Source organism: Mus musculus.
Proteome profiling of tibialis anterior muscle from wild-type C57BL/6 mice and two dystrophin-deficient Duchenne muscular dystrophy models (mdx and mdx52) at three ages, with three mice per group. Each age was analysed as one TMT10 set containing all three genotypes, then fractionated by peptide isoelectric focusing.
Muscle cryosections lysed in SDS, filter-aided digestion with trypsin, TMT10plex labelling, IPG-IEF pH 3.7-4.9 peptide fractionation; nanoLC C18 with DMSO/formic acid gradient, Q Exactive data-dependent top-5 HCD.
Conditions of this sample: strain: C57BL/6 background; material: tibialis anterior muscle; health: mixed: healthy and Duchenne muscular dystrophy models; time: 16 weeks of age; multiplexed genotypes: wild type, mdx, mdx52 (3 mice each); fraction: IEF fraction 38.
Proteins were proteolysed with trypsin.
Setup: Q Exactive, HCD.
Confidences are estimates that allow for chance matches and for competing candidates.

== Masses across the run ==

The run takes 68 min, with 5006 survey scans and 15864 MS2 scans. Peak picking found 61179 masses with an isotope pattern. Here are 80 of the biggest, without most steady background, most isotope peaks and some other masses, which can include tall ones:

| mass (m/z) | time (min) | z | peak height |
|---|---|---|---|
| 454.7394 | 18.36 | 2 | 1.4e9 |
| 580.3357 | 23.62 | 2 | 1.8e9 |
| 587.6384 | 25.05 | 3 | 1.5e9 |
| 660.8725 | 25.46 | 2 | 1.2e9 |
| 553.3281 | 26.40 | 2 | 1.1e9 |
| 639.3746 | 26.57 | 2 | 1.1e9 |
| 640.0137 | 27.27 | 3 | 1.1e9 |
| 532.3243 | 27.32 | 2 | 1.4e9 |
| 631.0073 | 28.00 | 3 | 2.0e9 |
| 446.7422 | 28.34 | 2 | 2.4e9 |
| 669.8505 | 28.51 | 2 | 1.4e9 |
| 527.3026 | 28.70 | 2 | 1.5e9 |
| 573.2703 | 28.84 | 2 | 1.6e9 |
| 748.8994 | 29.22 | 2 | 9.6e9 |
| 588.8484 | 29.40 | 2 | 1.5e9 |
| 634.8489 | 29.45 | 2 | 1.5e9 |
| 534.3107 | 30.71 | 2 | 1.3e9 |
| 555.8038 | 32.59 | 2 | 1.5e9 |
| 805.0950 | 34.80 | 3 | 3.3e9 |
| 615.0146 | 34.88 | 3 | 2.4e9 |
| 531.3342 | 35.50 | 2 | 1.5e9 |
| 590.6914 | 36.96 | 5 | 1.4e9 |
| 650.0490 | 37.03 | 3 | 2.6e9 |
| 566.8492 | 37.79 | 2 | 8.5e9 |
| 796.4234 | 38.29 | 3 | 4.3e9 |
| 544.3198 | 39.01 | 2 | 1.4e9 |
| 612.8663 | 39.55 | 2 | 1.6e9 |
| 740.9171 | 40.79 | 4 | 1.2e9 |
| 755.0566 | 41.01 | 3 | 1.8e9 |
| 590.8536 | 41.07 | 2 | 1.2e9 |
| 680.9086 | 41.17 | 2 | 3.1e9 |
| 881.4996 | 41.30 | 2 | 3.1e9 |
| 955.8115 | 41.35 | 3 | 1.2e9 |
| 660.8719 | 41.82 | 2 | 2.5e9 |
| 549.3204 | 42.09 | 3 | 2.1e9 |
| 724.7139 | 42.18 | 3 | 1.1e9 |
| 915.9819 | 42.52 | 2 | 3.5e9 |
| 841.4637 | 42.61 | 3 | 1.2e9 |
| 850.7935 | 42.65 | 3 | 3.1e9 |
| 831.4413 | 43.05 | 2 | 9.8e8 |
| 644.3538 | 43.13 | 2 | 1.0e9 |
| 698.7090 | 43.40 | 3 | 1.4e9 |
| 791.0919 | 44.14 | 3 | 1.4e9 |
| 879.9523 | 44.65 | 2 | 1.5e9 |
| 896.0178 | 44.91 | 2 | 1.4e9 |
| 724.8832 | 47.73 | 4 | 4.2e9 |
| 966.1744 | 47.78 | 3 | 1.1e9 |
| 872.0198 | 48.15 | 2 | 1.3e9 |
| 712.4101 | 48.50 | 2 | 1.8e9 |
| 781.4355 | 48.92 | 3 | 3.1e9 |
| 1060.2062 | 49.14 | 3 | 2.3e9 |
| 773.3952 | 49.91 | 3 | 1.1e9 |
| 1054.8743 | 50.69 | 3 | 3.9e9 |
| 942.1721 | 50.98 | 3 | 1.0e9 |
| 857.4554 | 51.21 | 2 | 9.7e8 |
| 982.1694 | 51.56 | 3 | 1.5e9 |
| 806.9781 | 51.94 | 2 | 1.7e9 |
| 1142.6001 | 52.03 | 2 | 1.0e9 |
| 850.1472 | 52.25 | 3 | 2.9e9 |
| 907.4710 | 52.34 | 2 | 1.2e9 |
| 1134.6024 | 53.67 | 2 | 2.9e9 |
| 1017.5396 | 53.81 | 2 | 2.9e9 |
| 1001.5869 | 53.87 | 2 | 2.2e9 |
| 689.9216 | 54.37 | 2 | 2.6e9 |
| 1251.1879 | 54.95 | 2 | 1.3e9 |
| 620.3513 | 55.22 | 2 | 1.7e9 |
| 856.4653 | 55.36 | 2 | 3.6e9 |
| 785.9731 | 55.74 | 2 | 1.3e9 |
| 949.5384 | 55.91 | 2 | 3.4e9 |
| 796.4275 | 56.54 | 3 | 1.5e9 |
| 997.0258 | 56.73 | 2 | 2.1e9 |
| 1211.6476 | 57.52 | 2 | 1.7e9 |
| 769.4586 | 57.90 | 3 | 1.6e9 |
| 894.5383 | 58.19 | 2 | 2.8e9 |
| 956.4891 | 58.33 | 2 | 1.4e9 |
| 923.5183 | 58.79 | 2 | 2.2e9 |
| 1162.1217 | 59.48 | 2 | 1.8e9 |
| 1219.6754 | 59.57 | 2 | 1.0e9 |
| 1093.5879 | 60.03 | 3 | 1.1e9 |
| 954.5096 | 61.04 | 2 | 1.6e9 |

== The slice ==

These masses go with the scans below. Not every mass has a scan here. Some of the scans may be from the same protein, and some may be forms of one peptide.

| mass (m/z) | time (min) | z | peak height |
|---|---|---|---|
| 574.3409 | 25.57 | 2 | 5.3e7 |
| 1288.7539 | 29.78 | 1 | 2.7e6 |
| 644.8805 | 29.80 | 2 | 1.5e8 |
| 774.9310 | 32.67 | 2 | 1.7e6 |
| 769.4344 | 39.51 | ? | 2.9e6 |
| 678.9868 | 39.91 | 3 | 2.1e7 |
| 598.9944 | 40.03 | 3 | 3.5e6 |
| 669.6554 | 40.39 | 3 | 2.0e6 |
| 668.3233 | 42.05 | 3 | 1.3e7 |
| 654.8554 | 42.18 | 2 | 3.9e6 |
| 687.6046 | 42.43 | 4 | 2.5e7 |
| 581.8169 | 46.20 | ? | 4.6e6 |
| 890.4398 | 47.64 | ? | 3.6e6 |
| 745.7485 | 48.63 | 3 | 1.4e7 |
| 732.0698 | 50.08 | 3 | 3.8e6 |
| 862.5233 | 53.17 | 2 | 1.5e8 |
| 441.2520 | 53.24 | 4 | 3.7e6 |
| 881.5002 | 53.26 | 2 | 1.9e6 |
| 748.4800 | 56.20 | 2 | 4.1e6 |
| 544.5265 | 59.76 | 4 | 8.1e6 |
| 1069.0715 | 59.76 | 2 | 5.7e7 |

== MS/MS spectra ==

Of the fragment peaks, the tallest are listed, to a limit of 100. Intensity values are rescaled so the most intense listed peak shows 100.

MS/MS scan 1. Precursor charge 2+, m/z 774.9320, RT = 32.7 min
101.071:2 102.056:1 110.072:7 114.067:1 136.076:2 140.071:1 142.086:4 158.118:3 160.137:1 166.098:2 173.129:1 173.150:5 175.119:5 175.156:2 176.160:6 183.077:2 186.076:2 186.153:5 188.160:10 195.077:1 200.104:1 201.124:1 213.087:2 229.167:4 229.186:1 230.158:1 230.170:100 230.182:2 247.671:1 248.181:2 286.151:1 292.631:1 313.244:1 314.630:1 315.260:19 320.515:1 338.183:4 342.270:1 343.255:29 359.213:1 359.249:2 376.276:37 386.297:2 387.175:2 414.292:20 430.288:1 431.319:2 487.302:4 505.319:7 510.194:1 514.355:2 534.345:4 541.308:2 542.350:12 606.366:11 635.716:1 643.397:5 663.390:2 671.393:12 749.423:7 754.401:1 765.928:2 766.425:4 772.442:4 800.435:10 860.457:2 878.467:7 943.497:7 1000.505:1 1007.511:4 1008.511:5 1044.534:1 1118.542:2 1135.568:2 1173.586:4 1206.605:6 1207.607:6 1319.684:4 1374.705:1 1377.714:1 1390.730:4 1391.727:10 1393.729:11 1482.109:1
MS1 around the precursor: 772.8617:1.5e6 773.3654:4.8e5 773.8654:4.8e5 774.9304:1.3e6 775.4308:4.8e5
Identified fragments: immonium Q 101.071, immonium E 102.056, internal AQ 200.104, whole tag 230.170, a1 315.260, b1 343.255, y1-NH3 359.249, y1 376.276, a2 386.297, b2 414.292, y2 505.319, a3 514.355, b3 542.350, y3 606.366, a4 643.397, b4 671.393, y4 749.423, precursor-H2O++ 765.928, a5 772.442, b5 800.435, y5-H2O 860.457, y5 878.467, b6 943.497, y6 1007.511, y6 isotope 1008.511, b7 1044.534, y7-NH3 1118.542, y7 1135.568, b8 1173.586, y8 1206.605, y8 isotope 1207.607
Ranking:
#1 (+229.16)-LAQEEE(+14.02)TEK(+229.16) (prob. 0.90)

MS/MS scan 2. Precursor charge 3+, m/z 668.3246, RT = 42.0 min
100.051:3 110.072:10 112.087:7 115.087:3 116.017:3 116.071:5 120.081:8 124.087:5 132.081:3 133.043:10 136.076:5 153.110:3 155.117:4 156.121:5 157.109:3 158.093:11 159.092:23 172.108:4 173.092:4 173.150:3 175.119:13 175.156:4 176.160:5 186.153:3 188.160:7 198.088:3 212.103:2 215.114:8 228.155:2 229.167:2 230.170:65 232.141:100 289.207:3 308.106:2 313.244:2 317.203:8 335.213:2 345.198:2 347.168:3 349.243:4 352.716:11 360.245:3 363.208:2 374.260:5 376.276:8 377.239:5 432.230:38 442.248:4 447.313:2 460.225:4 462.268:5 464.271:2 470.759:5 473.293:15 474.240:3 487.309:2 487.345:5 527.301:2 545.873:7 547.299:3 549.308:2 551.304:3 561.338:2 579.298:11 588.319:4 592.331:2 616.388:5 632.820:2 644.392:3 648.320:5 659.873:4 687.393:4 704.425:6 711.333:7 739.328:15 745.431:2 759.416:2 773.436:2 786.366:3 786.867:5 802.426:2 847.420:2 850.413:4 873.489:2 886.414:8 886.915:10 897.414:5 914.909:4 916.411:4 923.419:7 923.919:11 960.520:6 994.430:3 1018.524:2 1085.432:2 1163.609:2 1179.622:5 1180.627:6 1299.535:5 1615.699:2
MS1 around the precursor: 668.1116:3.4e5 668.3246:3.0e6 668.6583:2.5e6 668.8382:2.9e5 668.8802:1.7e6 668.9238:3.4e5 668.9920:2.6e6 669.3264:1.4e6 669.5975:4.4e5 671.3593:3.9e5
Identified fragments: immonium R-NH3 112.087, immonium F 120.081, immonium C(cam) 133.043, y1-H2O 157.109, y1-NH3 158.093, immonium W 159.092, y1 175.119, y2-NH3 215.114, whole tag 230.170, y2 232.141, a1 289.207, internal FC(+57.02) 308.106, b1 317.203, y3 347.168, y4++ 352.716, b2 432.230, internal DK(+229.16) 473.293, a3 551.304, b3 579.298, internal DK(+229.16)D 588.319, y8++ 632.820, y4-NH3 687.393, y4 704.425, a4 711.333, b4 739.328, y10++ 786.366, y10++ isotope 786.867, y5-NH3 802.426, b10++ 886.414, b10++ isotope 886.915, b6 1085.432, b8 1299.535
Ranking:
#1 (+229.16)-SDFC(+57.02)WC(+57.02)VDK(+229.16)DGR (prob. 0.99)

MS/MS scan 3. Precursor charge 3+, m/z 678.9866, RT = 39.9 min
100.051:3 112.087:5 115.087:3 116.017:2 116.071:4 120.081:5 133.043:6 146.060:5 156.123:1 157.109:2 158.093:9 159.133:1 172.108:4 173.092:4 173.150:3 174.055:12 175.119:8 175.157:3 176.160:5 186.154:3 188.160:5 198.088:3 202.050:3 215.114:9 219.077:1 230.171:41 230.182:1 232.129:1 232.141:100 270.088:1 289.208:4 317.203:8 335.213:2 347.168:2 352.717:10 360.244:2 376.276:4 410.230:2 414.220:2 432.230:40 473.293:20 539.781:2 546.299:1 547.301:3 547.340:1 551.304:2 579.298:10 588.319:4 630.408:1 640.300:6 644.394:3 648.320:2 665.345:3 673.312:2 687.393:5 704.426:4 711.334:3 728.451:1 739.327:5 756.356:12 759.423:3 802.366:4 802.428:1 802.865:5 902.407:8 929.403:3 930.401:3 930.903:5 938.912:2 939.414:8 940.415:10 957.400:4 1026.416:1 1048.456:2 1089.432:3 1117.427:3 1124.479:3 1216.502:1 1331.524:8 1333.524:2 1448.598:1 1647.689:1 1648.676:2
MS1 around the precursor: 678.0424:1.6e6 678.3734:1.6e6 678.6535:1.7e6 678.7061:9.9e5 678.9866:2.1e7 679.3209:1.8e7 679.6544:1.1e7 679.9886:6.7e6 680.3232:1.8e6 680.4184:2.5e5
Relative to scan 2, this peptide measures about 31.99 Da heavier. The peaks in common include scan 2's b2, b3, b4, y1, y2, y3, y4 and y4++. Shifted by that mass, divided by the ion's charge: that scan's b6 to 1117.427, b8 to 1331.524, b10++ to 902.407, y10++ to 802.366.
Identified fragments: immonium R-NH3 112.087, immonium F 120.081, immonium C(cam) 133.043, y1-H2O 157.109, y1-NH3 158.093, y1 175.119, y2-NH3 215.114, whole tag 230.171, y2 232.141, a1 289.208, b1 317.203, y3 347.168, y4++ 352.717, y5++ 410.230, b2-H2O 414.220, b2 432.230, internal DK(+229.16) 473.293, y7++ 539.781, a3 551.304, b3 579.298, internal DK(+229.16)D 588.319, y8-NH3++ 640.300, precursor-NH3+++ 673.312, y4-NH3 687.393, y4 704.426, a4 711.334, b4 739.327, y10++ 802.366, y5-NH3 802.428, y10++ isotope 802.865, b10++ 902.407, a5 929.403, a5 isotope 930.401, b5 957.400, a6 1089.432, b6 1117.427, b7 1216.502, b8 1331.524
Ranking:
#1 (+229.16)-SDFC(+57.02)W(+31.99)C(+57.02)VDK(+229.16)DGR (prob. 0.90)

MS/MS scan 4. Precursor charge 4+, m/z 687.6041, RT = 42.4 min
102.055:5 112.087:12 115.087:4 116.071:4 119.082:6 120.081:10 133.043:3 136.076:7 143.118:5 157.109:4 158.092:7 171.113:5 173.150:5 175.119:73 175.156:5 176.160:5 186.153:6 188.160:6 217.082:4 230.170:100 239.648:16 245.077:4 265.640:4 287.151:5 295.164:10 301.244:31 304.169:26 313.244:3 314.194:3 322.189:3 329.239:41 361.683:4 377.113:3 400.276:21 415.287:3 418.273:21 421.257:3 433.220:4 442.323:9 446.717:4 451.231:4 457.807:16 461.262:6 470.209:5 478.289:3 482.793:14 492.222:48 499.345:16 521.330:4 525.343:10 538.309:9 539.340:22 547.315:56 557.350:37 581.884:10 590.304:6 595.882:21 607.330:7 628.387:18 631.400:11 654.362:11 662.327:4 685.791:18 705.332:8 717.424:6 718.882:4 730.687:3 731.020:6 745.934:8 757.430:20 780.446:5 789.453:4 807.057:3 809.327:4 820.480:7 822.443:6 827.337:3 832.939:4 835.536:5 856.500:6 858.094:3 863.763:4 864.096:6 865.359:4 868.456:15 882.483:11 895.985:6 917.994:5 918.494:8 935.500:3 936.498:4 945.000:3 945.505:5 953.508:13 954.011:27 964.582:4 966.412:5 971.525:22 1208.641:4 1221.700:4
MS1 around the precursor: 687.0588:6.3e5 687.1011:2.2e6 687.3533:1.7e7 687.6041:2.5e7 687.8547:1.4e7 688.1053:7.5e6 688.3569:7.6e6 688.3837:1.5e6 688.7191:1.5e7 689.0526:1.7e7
Identified fragments: immonium E 102.055, immonium R-NH3 112.087, immonium F 120.081, immonium C(cam) 133.043, immonium Y 136.076, y1-H2O 157.109, y1-NH3 158.092, y1 175.119, internal DT 217.082, whole tag 230.170, y3++ 239.648, internal DE 245.077, y4-H2O++ 295.164, a1 301.244, y4++ 304.169, y2-NH3 314.194, b1 329.239, y5++ 361.683, internal DTC(+57.02) 377.113, internal EFR 433.220, b2 442.323, b4++ 457.807, y3-NH3 461.262, y3 478.289, y7++ 492.222, internal K(+229.16)Y 521.330, b5++ 539.340, b3 557.350, y4-NH3 590.304, b6++ 595.882, y4 607.330, b7++ 631.400, y12++ 685.791, y5-NH3 705.332, b9++ 717.424, y17+++ 730.687, y17+++ isotope 731.020, b10++ 745.934, b11-H2O++ 780.446, b11++ 789.453, b19+++ 858.094, y6-NH3 865.359, b13++ 882.483, y7-NH3 966.412
Ranking:
#1 (+229.16)-VIDK(+229.16)YLADGGSADTC(+57.02)DEFRR selected as M+1 (prob. 0.99)

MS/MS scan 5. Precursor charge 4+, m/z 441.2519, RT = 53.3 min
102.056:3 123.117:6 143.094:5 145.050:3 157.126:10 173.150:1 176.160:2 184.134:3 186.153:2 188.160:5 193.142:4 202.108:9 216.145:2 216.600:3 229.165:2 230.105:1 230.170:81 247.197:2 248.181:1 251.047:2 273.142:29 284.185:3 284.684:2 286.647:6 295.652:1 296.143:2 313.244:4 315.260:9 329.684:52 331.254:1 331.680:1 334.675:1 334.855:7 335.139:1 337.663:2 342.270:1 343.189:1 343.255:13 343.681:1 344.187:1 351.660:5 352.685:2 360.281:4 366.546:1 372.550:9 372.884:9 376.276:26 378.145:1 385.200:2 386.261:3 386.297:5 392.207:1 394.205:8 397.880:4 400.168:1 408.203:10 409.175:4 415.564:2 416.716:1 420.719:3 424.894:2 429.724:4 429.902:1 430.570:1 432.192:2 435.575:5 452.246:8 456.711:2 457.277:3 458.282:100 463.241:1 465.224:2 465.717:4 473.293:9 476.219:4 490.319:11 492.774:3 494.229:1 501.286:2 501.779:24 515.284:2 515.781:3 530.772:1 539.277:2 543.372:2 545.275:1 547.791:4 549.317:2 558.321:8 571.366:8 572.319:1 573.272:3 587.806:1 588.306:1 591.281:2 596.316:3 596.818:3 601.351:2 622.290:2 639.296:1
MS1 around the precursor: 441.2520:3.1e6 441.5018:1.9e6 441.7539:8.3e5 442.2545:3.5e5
Identified fragments: whole tag 230.170, a1 315.260, b1 343.255, y1 376.276, b2 458.282, y2-NH3 473.293, y2 490.319, y8-NH3++ 539.277, a3 543.372, y8++ 547.791, b3 571.366, y9-NH3++ 587.806, y9-NH3++ isotope 588.306, y9++ 596.316, y9++ isotope 596.818, y3-H2O 639.296
Ranking:
#1 (+229.16)-IDIPPGAVLENK(+229.16) and a calcium ion in place of two protons (+37.947 Da), position not fixed by the fragments (prob. 0.90)

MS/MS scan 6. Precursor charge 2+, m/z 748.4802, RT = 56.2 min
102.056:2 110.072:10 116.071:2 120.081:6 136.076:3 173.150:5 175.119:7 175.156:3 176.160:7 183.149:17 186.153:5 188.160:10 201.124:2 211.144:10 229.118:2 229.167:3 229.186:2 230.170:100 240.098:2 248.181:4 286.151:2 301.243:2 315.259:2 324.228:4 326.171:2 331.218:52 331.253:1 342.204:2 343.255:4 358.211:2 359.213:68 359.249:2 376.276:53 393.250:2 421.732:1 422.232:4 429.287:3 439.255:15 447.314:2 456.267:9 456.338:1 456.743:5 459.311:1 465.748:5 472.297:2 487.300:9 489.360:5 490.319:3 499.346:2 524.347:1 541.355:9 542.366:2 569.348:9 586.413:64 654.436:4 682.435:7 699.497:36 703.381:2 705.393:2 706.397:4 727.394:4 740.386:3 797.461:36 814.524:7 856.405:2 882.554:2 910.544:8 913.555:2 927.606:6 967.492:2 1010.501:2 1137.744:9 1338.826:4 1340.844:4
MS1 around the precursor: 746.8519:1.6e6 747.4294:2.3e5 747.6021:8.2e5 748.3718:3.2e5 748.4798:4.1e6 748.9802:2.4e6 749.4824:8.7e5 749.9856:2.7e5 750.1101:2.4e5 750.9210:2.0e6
Identified fragments: immonium E 102.056, internal PI-CO 183.149, internal LD-CO 201.124, internal PI 211.144, internal LD 229.118, whole tag 230.170, internal PIL 324.228, internal DLP 326.171, a1 331.218, internal ILD 342.204, b1 359.213, y1-NH3 359.249, y1 376.276, internal PILD 439.255, b2 456.267, y2 489.360, a3 541.355, b3 569.348, y3 586.413, a4 654.436, b4 682.435, y4 699.497, b5 797.461, y5 814.524, a6 882.554, b6 910.544, y6 927.606, y8 1137.744
Ranking:
#1 (+229.16)-EPILDLPLK(+229.16) (prob. 0.99)

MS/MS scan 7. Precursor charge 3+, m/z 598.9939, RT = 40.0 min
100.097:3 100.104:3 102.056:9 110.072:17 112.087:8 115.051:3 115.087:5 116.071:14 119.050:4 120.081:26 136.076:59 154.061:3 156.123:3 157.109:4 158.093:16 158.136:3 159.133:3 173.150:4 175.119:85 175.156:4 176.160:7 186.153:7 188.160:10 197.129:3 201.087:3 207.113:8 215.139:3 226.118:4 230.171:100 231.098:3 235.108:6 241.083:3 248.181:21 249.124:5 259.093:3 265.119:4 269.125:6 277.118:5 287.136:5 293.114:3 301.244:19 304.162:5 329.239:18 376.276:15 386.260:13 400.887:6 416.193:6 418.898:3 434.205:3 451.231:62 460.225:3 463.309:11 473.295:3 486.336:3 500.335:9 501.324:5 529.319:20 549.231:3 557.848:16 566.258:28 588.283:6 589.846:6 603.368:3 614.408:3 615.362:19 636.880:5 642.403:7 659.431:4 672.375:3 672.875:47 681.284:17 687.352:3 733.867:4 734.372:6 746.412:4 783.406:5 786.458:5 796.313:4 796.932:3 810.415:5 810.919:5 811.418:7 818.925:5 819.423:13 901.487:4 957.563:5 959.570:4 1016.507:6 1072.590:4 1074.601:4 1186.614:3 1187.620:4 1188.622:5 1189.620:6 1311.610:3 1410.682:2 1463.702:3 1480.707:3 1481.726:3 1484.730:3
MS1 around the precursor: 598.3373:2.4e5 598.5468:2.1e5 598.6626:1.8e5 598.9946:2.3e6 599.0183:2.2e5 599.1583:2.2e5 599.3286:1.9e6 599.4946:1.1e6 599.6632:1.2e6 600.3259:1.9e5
Identified fragments: immonium E 102.056, immonium R-NH3 112.087, immonium F 120.081, y1-H2O 157.109, y1-NH3 158.093, y1 175.119, internal GE(+14.02) 201.087, y3++ 226.118, whole tag 230.171, internal FE-CO 249.124, internal FE 277.118, y2-NH3 287.136, a1 301.244, y2 304.162, b1 329.239, b2 386.260, y3-NH3 434.205, y3 451.231, internal K(+229.16)D 473.295, b5++ 500.335, a3 501.324, b3 529.319, y4-NH3 549.231, b6++ 557.848, y4 566.258, a4 614.408, b7++ 615.362, b4 642.403, b8++ 672.875, y5 681.284, y10++ 733.867, y10++ isotope 734.372, b9++ 746.412, y6 796.313
Ranking:
#1 (+229.16)-VGE(+14.02)LK(+229.16)DDDFER (prob. 0.90)

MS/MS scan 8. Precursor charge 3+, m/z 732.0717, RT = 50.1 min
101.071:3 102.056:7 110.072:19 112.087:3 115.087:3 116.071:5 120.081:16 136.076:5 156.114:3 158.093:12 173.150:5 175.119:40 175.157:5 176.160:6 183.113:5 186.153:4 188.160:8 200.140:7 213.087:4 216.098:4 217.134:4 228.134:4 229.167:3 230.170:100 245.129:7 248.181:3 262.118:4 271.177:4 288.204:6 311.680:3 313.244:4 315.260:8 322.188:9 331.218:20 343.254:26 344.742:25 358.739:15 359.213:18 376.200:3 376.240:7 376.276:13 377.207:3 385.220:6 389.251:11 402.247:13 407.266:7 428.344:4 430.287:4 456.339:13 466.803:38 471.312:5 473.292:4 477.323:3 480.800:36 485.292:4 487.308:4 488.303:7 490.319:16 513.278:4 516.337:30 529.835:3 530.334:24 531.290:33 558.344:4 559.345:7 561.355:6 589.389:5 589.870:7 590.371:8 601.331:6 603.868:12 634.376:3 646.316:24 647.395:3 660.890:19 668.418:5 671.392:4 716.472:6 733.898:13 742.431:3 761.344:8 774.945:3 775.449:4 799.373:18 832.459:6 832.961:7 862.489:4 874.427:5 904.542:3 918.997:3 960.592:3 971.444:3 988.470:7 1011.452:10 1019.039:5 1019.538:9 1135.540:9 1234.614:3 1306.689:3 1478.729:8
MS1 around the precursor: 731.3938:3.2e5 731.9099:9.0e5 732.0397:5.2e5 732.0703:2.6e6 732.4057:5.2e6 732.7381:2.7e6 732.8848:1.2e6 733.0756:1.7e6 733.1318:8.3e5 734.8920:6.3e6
Identified fragments: immonium E 102.056, immonium R-NH3 112.087, immonium F 120.081, y1-NH3 158.093, y1 175.119, whole tag 230.170, y2-NH3 271.177, y2 288.204, a1 331.218, b2++ 358.739, b1 359.213, y3-NH3 385.220, y3 402.247, b3++ 407.266, b4++ 480.800, y4-H2O 513.278, b5++ 530.334, y4 531.290, b6++ 603.868, y5 646.316, b7++ 660.890, b2 716.472, y6 761.344, b9++ 774.945, b9++ isotope 775.449, b10++ 832.459, b10++ isotope 832.961, y7 874.427, b4 960.592, y8-NH3 971.444, y8 988.470, y9 1135.540, y10 1234.614, y12 1478.729
Ranking:
#1 (+229.16)-EK(+229.16)PFVFNLDDENIR (prob. 0.99)

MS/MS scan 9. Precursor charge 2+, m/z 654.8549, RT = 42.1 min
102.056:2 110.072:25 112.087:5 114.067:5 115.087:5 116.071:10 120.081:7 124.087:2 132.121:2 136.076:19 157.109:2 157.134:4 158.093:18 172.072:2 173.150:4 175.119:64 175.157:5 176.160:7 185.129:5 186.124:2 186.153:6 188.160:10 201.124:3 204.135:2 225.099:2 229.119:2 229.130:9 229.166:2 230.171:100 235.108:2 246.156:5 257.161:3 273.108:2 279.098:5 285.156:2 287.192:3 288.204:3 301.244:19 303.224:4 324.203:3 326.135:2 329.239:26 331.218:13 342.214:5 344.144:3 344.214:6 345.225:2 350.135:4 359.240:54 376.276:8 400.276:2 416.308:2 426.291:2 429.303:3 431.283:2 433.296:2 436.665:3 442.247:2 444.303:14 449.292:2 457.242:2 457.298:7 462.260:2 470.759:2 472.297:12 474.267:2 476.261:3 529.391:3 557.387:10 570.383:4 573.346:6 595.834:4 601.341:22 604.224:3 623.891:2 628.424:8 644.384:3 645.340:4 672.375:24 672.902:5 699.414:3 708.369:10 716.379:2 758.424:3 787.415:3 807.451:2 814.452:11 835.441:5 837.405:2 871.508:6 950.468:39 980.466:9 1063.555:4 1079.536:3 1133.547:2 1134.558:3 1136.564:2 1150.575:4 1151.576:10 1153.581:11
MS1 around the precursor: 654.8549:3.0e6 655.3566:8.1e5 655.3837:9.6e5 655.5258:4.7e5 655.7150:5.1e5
Identified fragments: immonium E 102.056, immonium R-NH3 112.087, immonium Y 136.076, y1-H2O 157.109, internal LA-CO 157.134, y1-NH3 158.093, y1 175.119, internal LA 185.129, internal DL-CO 201.124, internal DL 229.119, y2-NH3 229.130, whole tag 230.171, internal AY 235.108, y2 246.156, internal E(+14.02)E 273.108, internal YD 279.098, a1 301.244, internal E(+14.02)EA-H2O 326.135, b1 329.239, y3-NH3 342.214, internal E(+14.02)EA 344.144, internal AYD 350.135, y3 359.240, a2 444.303, y4-NH3 457.242, b2 472.297, y4 474.267, a3 573.346, b3 601.341, a4 644.384, b4 672.375, y6 708.369, a5 807.451, b5 835.441, y7 837.405, b6 950.468, y8 980.466, b7 1063.555
Ranking:
#1 (+229.16)-VE(+14.02)EAYDLAR (prob. 0.90)

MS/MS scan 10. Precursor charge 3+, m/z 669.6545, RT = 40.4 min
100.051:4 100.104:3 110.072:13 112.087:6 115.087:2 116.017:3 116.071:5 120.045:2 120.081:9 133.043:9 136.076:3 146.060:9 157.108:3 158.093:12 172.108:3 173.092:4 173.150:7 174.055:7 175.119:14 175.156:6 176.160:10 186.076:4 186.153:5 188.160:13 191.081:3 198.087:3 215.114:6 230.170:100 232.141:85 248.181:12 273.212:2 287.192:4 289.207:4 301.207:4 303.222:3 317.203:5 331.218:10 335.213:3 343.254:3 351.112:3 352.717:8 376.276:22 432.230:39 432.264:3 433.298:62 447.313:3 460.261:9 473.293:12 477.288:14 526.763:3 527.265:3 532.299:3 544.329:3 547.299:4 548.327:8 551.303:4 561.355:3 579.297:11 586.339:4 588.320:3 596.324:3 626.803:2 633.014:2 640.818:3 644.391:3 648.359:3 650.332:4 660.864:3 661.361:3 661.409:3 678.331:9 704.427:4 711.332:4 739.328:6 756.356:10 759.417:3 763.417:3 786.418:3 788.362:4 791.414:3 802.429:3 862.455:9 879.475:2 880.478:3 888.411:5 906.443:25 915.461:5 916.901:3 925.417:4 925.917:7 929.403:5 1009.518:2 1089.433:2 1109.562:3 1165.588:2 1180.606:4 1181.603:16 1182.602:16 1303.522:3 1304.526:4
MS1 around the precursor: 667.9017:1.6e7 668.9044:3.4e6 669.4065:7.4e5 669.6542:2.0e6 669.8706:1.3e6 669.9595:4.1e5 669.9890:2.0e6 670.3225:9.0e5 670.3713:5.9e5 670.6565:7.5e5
Against scan 2, this peptide measures about 3.99 Da heavier. Recurring here: that scan's b1, b2, b3, b4, y1, y2, y4 and y4++. Moved by the same mass, divided by the ion's charge: that scan's b6 to 1089.433, b8 to 1303.522, b10++ to 888.411, y10++ to 788.362.
Identified fragments: immonium R-NH3 112.087, immonium F 120.081, immonium C(cam) 133.043, y1-H2O 157.108, y1-NH3 158.093, y1 175.119, y2-NH3 215.114, whole tag 230.170, y2 232.141, a1 289.207, b1 317.203, y4++ 352.717, b2 432.230, a3 551.303, b3 579.297, internal DK(+229.16)D 588.320, y4 704.427, a4 711.332, b4 739.328, y10++ 788.362, y5-NH3 802.429, b10++ 888.411, b5 929.403, b6 1089.433, b8 1303.522, b8 isotope 1304.526
Ranking:
#1 (+229.16)-SDFC(+57.02)W(+3.99)C(+57.02)VDK(+229.16)DGR (prob. 0.90)

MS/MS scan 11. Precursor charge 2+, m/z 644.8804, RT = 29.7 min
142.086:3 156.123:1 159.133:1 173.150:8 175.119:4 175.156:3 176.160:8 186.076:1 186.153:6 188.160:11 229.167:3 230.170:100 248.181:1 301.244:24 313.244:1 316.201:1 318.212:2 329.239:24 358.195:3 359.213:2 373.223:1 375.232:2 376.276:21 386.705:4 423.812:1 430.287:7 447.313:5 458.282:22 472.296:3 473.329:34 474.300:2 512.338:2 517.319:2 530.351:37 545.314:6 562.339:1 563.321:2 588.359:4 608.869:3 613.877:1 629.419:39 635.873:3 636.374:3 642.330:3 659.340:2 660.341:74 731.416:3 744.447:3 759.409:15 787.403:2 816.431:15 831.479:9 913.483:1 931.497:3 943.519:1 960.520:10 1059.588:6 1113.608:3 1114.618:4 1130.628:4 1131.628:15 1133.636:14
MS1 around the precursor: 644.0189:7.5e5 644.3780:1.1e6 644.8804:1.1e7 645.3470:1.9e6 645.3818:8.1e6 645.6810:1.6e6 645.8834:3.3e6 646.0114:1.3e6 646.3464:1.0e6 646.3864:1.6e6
Identified fragments: whole tag 230.170, a1 301.244, b1 329.239, y1 376.276, a2 430.287, b2 458.282, y2 473.329, y3-H2O 512.338, a3 517.319, y3 530.351, b3 545.314, y4 629.419, precursor-H2O++ 635.873, precursor-H2O++ isotope 636.374, b4-H2O 642.330, b4 660.341, a5 731.416, y5 744.447, b5 759.409, b6 816.431, y6 831.479, b7 913.483, y7 960.520
Ranking:
#1 (+229.16)-VESDVGPK(+229.16) (prob. 0.99)

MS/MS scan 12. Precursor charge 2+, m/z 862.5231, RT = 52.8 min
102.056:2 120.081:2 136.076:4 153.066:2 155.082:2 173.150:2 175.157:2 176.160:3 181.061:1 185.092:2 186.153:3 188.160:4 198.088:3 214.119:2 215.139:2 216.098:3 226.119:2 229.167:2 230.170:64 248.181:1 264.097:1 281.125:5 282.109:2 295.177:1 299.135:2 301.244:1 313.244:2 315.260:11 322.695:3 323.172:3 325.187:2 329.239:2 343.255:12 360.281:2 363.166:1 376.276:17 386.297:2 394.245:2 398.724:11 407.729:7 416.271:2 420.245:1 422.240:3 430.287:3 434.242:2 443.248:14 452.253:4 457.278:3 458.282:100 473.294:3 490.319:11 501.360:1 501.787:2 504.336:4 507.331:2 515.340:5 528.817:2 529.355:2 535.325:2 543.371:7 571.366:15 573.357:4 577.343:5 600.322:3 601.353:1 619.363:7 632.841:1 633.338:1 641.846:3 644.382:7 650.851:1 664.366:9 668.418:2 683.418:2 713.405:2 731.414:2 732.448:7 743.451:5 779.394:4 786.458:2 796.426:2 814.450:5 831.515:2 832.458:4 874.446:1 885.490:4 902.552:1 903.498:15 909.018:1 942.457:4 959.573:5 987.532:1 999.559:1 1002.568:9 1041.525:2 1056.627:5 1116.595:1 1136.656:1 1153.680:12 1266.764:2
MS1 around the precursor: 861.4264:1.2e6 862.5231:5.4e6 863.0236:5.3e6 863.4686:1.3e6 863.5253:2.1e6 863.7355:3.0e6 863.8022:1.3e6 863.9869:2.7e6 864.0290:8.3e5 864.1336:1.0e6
Relative to scan 5, the neutral mass is about 37.95 Da lighter. Recurring here: scan 5's b1, b2, b3, y1 and y2. Moved by the same mass, divided by the ion's charge: scan 5's y8++ to 528.817, y9++ to 577.343.
Identified fragments: immonium E 102.056, internal PG 155.082, internal PGA 226.119, whole tag 230.170, a1 315.260, internal PPGA 323.172, internal PGAV 325.187, b1 343.255, y1 376.276, internal PPGAV 422.240, a2 430.287, b2 458.282, y2-NH3 473.294, y2 490.319, y8++ 528.817, internal PPGAVL 535.325, a3 543.371, b3 571.366, y9++ 577.343, y3-H2O 601.353, y3 619.363, b4 668.418, y4 732.448, y5 831.515, y6 902.552, y7 959.573, y8 1056.627, y9-NH3 1136.656, y9 1153.680, y10 1266.764
Ranking:
#1 (+229.16)-IDIPPGAVLENK(+229.16) (prob. 0.99)

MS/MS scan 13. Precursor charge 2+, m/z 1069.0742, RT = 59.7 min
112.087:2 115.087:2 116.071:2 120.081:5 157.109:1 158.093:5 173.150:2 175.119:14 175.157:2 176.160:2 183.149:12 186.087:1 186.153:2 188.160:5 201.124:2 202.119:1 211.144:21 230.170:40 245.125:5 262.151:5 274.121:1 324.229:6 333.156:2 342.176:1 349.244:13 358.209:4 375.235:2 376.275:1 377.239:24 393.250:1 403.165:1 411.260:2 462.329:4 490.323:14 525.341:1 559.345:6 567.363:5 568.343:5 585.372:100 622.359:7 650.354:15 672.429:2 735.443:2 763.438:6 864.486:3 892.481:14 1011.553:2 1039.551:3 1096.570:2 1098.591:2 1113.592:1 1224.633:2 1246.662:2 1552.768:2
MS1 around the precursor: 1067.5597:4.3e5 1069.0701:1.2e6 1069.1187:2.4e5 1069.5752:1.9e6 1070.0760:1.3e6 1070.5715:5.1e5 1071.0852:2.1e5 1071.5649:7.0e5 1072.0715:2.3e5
Identified fragments: immonium R-NH3 112.087, immonium F 120.081, y1-H2O 157.109, y1-NH3 158.093, y1 175.119, internal PL-CO 183.149, internal GQ 186.087, internal IS 201.124, internal PL 211.144, whole tag 230.170, y2-NH3 245.125, y2 262.151, internal LC(+57.02) 274.121, internal PLI 324.229, internal FGQ 333.156, internal QVN 342.176, a1 349.244, y3-NH3 358.209, y3 375.235, b1 377.239, internal C(+57.02)LE 403.165, internal PLIS 411.260, a2 462.329, b2 490.323, y5-H2O 567.363, y5-NH3 568.343, y5 585.372, a3 622.359, b3 650.354, a4 735.443, b4 763.438, a5 864.486, b5 892.481, a6 1011.553, b6 1039.551, b7 1096.570, y10 1098.591, b8 1224.633, b11 1552.768
Ranking:
#1 (+229.16)-FLC(+57.02)LEFGQVNDPLISR (prob. 0.99)

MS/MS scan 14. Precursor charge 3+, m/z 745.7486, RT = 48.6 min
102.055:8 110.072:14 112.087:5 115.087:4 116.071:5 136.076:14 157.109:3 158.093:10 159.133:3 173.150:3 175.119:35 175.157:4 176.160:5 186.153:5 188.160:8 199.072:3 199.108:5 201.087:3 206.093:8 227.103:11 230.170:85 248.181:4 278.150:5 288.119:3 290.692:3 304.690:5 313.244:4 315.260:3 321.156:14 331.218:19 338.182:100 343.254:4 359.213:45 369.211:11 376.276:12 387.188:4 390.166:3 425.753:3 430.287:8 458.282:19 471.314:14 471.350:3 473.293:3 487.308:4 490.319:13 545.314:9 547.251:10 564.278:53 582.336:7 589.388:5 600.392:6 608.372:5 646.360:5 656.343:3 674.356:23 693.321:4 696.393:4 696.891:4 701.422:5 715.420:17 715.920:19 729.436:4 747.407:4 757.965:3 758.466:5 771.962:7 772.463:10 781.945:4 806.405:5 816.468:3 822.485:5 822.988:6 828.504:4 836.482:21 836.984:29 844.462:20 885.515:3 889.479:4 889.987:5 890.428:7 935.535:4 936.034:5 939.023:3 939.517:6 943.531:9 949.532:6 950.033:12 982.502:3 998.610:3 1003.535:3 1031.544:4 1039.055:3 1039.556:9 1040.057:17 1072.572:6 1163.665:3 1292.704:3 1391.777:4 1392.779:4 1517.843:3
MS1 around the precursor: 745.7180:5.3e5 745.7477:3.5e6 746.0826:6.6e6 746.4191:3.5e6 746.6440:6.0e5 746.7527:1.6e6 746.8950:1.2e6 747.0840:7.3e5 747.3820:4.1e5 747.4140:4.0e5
Identified fragments: immonium E 102.055, immonium R-NH3 112.087, immonium Y 136.076, y1-H2O 157.109, y1-NH3 158.093, y1 175.119, internal EP-CO 199.108, internal EA 201.087, internal EP 227.103, whole tag 230.170, internal SEA 288.119, y2-NH3 321.156, a1 331.218, y2 338.182, b1 359.213, internal VSEA 387.188, internal PEY 390.166, a2 430.287, b2 458.282, internal K(+229.16)L 471.350, internal EK(+229.16) 487.308, b3 545.314, y4-NH3 547.251, y4 564.278, y7++ 582.336, internal EK(+229.16)L 600.392, a4 646.360, b4-H2O 656.343, b4 674.356, y5 693.321, y9++ 696.393, y9++ isotope 696.891, b9++ 715.420, b9++ isotope 715.920, internal EK(+229.16)LE 729.436, b10++ 771.962, b10++ isotope 772.463, y6 806.405, a6 816.468, b11++ 836.482, b11++ isotope 836.984, b6 844.462, y13++ 889.479, y13++ isotope 889.987, y14++ 939.023, y14++ isotope 939.517, b7 943.531, b13++ 949.532, b13++ isotope 950.033, b8 1072.572, y7 1163.665, y8 1292.704, y9 1391.777, y9 isotope 1392.779
Ranking:
#1 (+229.16)-EVSEAVVEK(+229.16)LEPEYR (prob. 0.99)

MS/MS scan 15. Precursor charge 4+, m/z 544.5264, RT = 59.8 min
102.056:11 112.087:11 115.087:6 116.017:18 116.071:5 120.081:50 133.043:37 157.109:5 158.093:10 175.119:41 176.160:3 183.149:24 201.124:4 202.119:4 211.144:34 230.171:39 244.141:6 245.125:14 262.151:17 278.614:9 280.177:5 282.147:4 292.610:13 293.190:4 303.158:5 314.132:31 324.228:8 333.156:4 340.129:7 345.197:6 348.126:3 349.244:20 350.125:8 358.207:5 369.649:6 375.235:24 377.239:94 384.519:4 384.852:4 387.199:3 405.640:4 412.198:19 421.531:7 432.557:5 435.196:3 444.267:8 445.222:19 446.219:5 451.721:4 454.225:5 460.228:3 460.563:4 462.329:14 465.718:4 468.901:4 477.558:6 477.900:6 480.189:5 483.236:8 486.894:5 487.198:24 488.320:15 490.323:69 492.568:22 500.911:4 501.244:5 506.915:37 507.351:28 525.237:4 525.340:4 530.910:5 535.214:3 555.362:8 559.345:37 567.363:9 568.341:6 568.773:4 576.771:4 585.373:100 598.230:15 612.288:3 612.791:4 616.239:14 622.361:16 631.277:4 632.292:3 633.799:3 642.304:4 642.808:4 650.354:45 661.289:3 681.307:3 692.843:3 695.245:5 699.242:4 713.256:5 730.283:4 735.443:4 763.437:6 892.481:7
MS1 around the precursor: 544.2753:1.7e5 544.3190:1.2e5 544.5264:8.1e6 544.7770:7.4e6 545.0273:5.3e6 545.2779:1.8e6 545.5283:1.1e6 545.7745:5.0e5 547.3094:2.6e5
Relative to scan 13, the neutral mass is about 37.94 Da heavier. Recurring here: scan 13's b2, b3, b4, b5, y1, y2, y3 and y5.
Identified fragments: immonium E 102.056, immonium R-NH3 112.087, immonium F 120.081, immonium C(cam) 133.043, y1-H2O 157.109, y1-NH3 158.093, y1 175.119, internal PL-CO 183.149, internal IS 201.124, internal PL 211.144, whole tag 230.171, y2-H2O 244.141, y2-NH3 245.125, y2 262.151, y5++ 293.190, internal PLI 324.228, internal FGQ 333.156, a1 349.244, y3-NH3 358.207, y3 375.235, b1 377.239, a2 462.329, y4 488.320, b2 490.323, y5-H2O 567.363, y5-NH3 568.341, y10++ 568.773, y5 585.373, a3 622.361, y11-NH3++ 633.799, y11++ 642.304, y11++ isotope 642.808, b3 650.354, a4 735.443, b4 763.437, b5 892.481
Ranking:
#1 (+229.16)-FLC(+57.02)LEFGQVNDPLISR, carrying a calcium ion in place of two protons (+37.947 Da) at an undetermined site (prob. 0.90)

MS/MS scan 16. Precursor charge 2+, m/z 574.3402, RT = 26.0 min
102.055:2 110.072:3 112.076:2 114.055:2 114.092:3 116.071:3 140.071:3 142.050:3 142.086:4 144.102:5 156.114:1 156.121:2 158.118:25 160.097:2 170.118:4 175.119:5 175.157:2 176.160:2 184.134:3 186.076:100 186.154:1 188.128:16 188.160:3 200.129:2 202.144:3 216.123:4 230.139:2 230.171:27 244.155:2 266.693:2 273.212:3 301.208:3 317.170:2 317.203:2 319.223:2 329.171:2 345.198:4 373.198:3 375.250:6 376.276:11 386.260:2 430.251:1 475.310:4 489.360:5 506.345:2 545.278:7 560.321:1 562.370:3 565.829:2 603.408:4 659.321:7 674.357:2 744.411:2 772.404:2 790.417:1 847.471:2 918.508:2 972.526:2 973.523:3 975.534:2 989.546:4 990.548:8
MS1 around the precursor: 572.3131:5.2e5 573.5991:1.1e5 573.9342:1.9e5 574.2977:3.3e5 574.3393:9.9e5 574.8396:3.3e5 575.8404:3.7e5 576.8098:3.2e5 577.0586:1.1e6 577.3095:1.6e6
Identified fragments: immonium E 102.055, whole tag 230.171, a1 273.212, b1 301.208, y1 376.276, b2 430.251, y2 489.360, b3 545.278, precursor-NH3++ 565.829, y4 603.408, b5 659.321, a6 744.411, b6 772.404, y6 847.471
Ranking:
#1 (+229.16)-AEDGGLK(+229.16) (prob. 0.55)

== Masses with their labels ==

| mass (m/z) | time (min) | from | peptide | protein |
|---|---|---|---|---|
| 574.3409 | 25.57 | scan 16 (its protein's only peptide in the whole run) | (+229.16)-AEDGGLK(+229.16) (uncertain) | Rpgrip1, if the peptide is right (rests on one peptide) |
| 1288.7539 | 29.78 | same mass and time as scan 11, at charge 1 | (+229.16)-VESDVGPK(+229.16) | a variant or close relative of Hspg2 |
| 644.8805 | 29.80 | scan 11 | (+229.16)-VESDVGPK(+229.16) | a variant or close relative of Hspg2 |
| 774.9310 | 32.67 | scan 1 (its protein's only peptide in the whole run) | (+229.16)-LAQEEE(+14.02)TEK(+229.16) | Ankrd2 (rests on one peptide) |
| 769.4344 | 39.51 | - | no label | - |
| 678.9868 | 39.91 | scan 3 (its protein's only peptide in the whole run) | (+229.16)-SDFC(+57.02)W(+31.99)C(+57.02)VDK(+229.16)DGR | Nid2 (rests on one peptide) |
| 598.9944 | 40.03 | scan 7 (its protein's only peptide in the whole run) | (+229.16)-VGE(+14.02)LK(+229.16)DDDFER | Map2k2 (rests on one peptide) |
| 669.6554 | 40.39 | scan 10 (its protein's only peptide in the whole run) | (+229.16)-SDFC(+57.02)W(+3.99)C(+57.02)VDK(+229.16)DGR | Nid2 (rests on one peptide) |
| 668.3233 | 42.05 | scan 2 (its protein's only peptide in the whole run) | (+229.16)-SDFC(+57.02)WC(+57.02)VDK(+229.16)DGR | Nid2 (rests on one peptide) |
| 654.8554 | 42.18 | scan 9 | (+229.16)-VE(+14.02)EAYDLAR | Psmb5 |
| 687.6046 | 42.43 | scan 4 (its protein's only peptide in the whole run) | (+229.16)-VIDK(+229.16)YLADGGSADTC(+57.02)DEFRR selected as M+1 | Ankrd2 (rests on one peptide) |
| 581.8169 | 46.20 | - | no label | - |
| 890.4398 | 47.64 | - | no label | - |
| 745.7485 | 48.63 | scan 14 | (+229.16)-EVSEAVVEK(+229.16)LEPEYR | Hspg2 |
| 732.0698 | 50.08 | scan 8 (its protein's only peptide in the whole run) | (+229.16)-EK(+229.16)PFVFNLDDENIR | Plekha2 (rests on one peptide) |
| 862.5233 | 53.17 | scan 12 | (+229.16)-IDIPPGAVLENK(+229.16) | Ugp2 |
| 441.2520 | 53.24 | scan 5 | (+229.16)-IDIPPGAVLENK(+229.16) and a calcium ion in place of two protons (+37.947 Da), position not fixed by the fragments | Ugp2 |
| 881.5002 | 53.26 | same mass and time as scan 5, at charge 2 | (+229.16)-IDIPPGAVLENK(+229.16) and a calcium ion in place of two protons (+37.947 Da), position not fixed by the fragments | Ugp2 |
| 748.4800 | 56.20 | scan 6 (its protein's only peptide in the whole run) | (+229.16)-EPILDLPLK(+229.16) | Inpp5b (rests on one peptide) |
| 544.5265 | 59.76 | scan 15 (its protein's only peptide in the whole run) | (+229.16)-FLC(+57.02)LEFGQVNDPLISR + a calcium ion in place of two protons (+37.947 Da) (site open) | Coq5 (rests on one peptide) |
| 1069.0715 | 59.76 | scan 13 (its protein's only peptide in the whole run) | (+229.16)-FLC(+57.02)LEFGQVNDPLISR | Coq5 (rests on one peptide) |

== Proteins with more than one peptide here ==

- Scans 1 and 4: 2 peptides of Ankyrin repeat domain-containing protein 2 (Ankrd2, Q9WV06). These scans cover residues 18-26 and 132-151 of its 328 residues.
- Scans 11 and 14: 2 peptides of Basement membrane-specific heparan sulfate proteoglycan core protein (Hspg2, Q05793) or of its close relatives.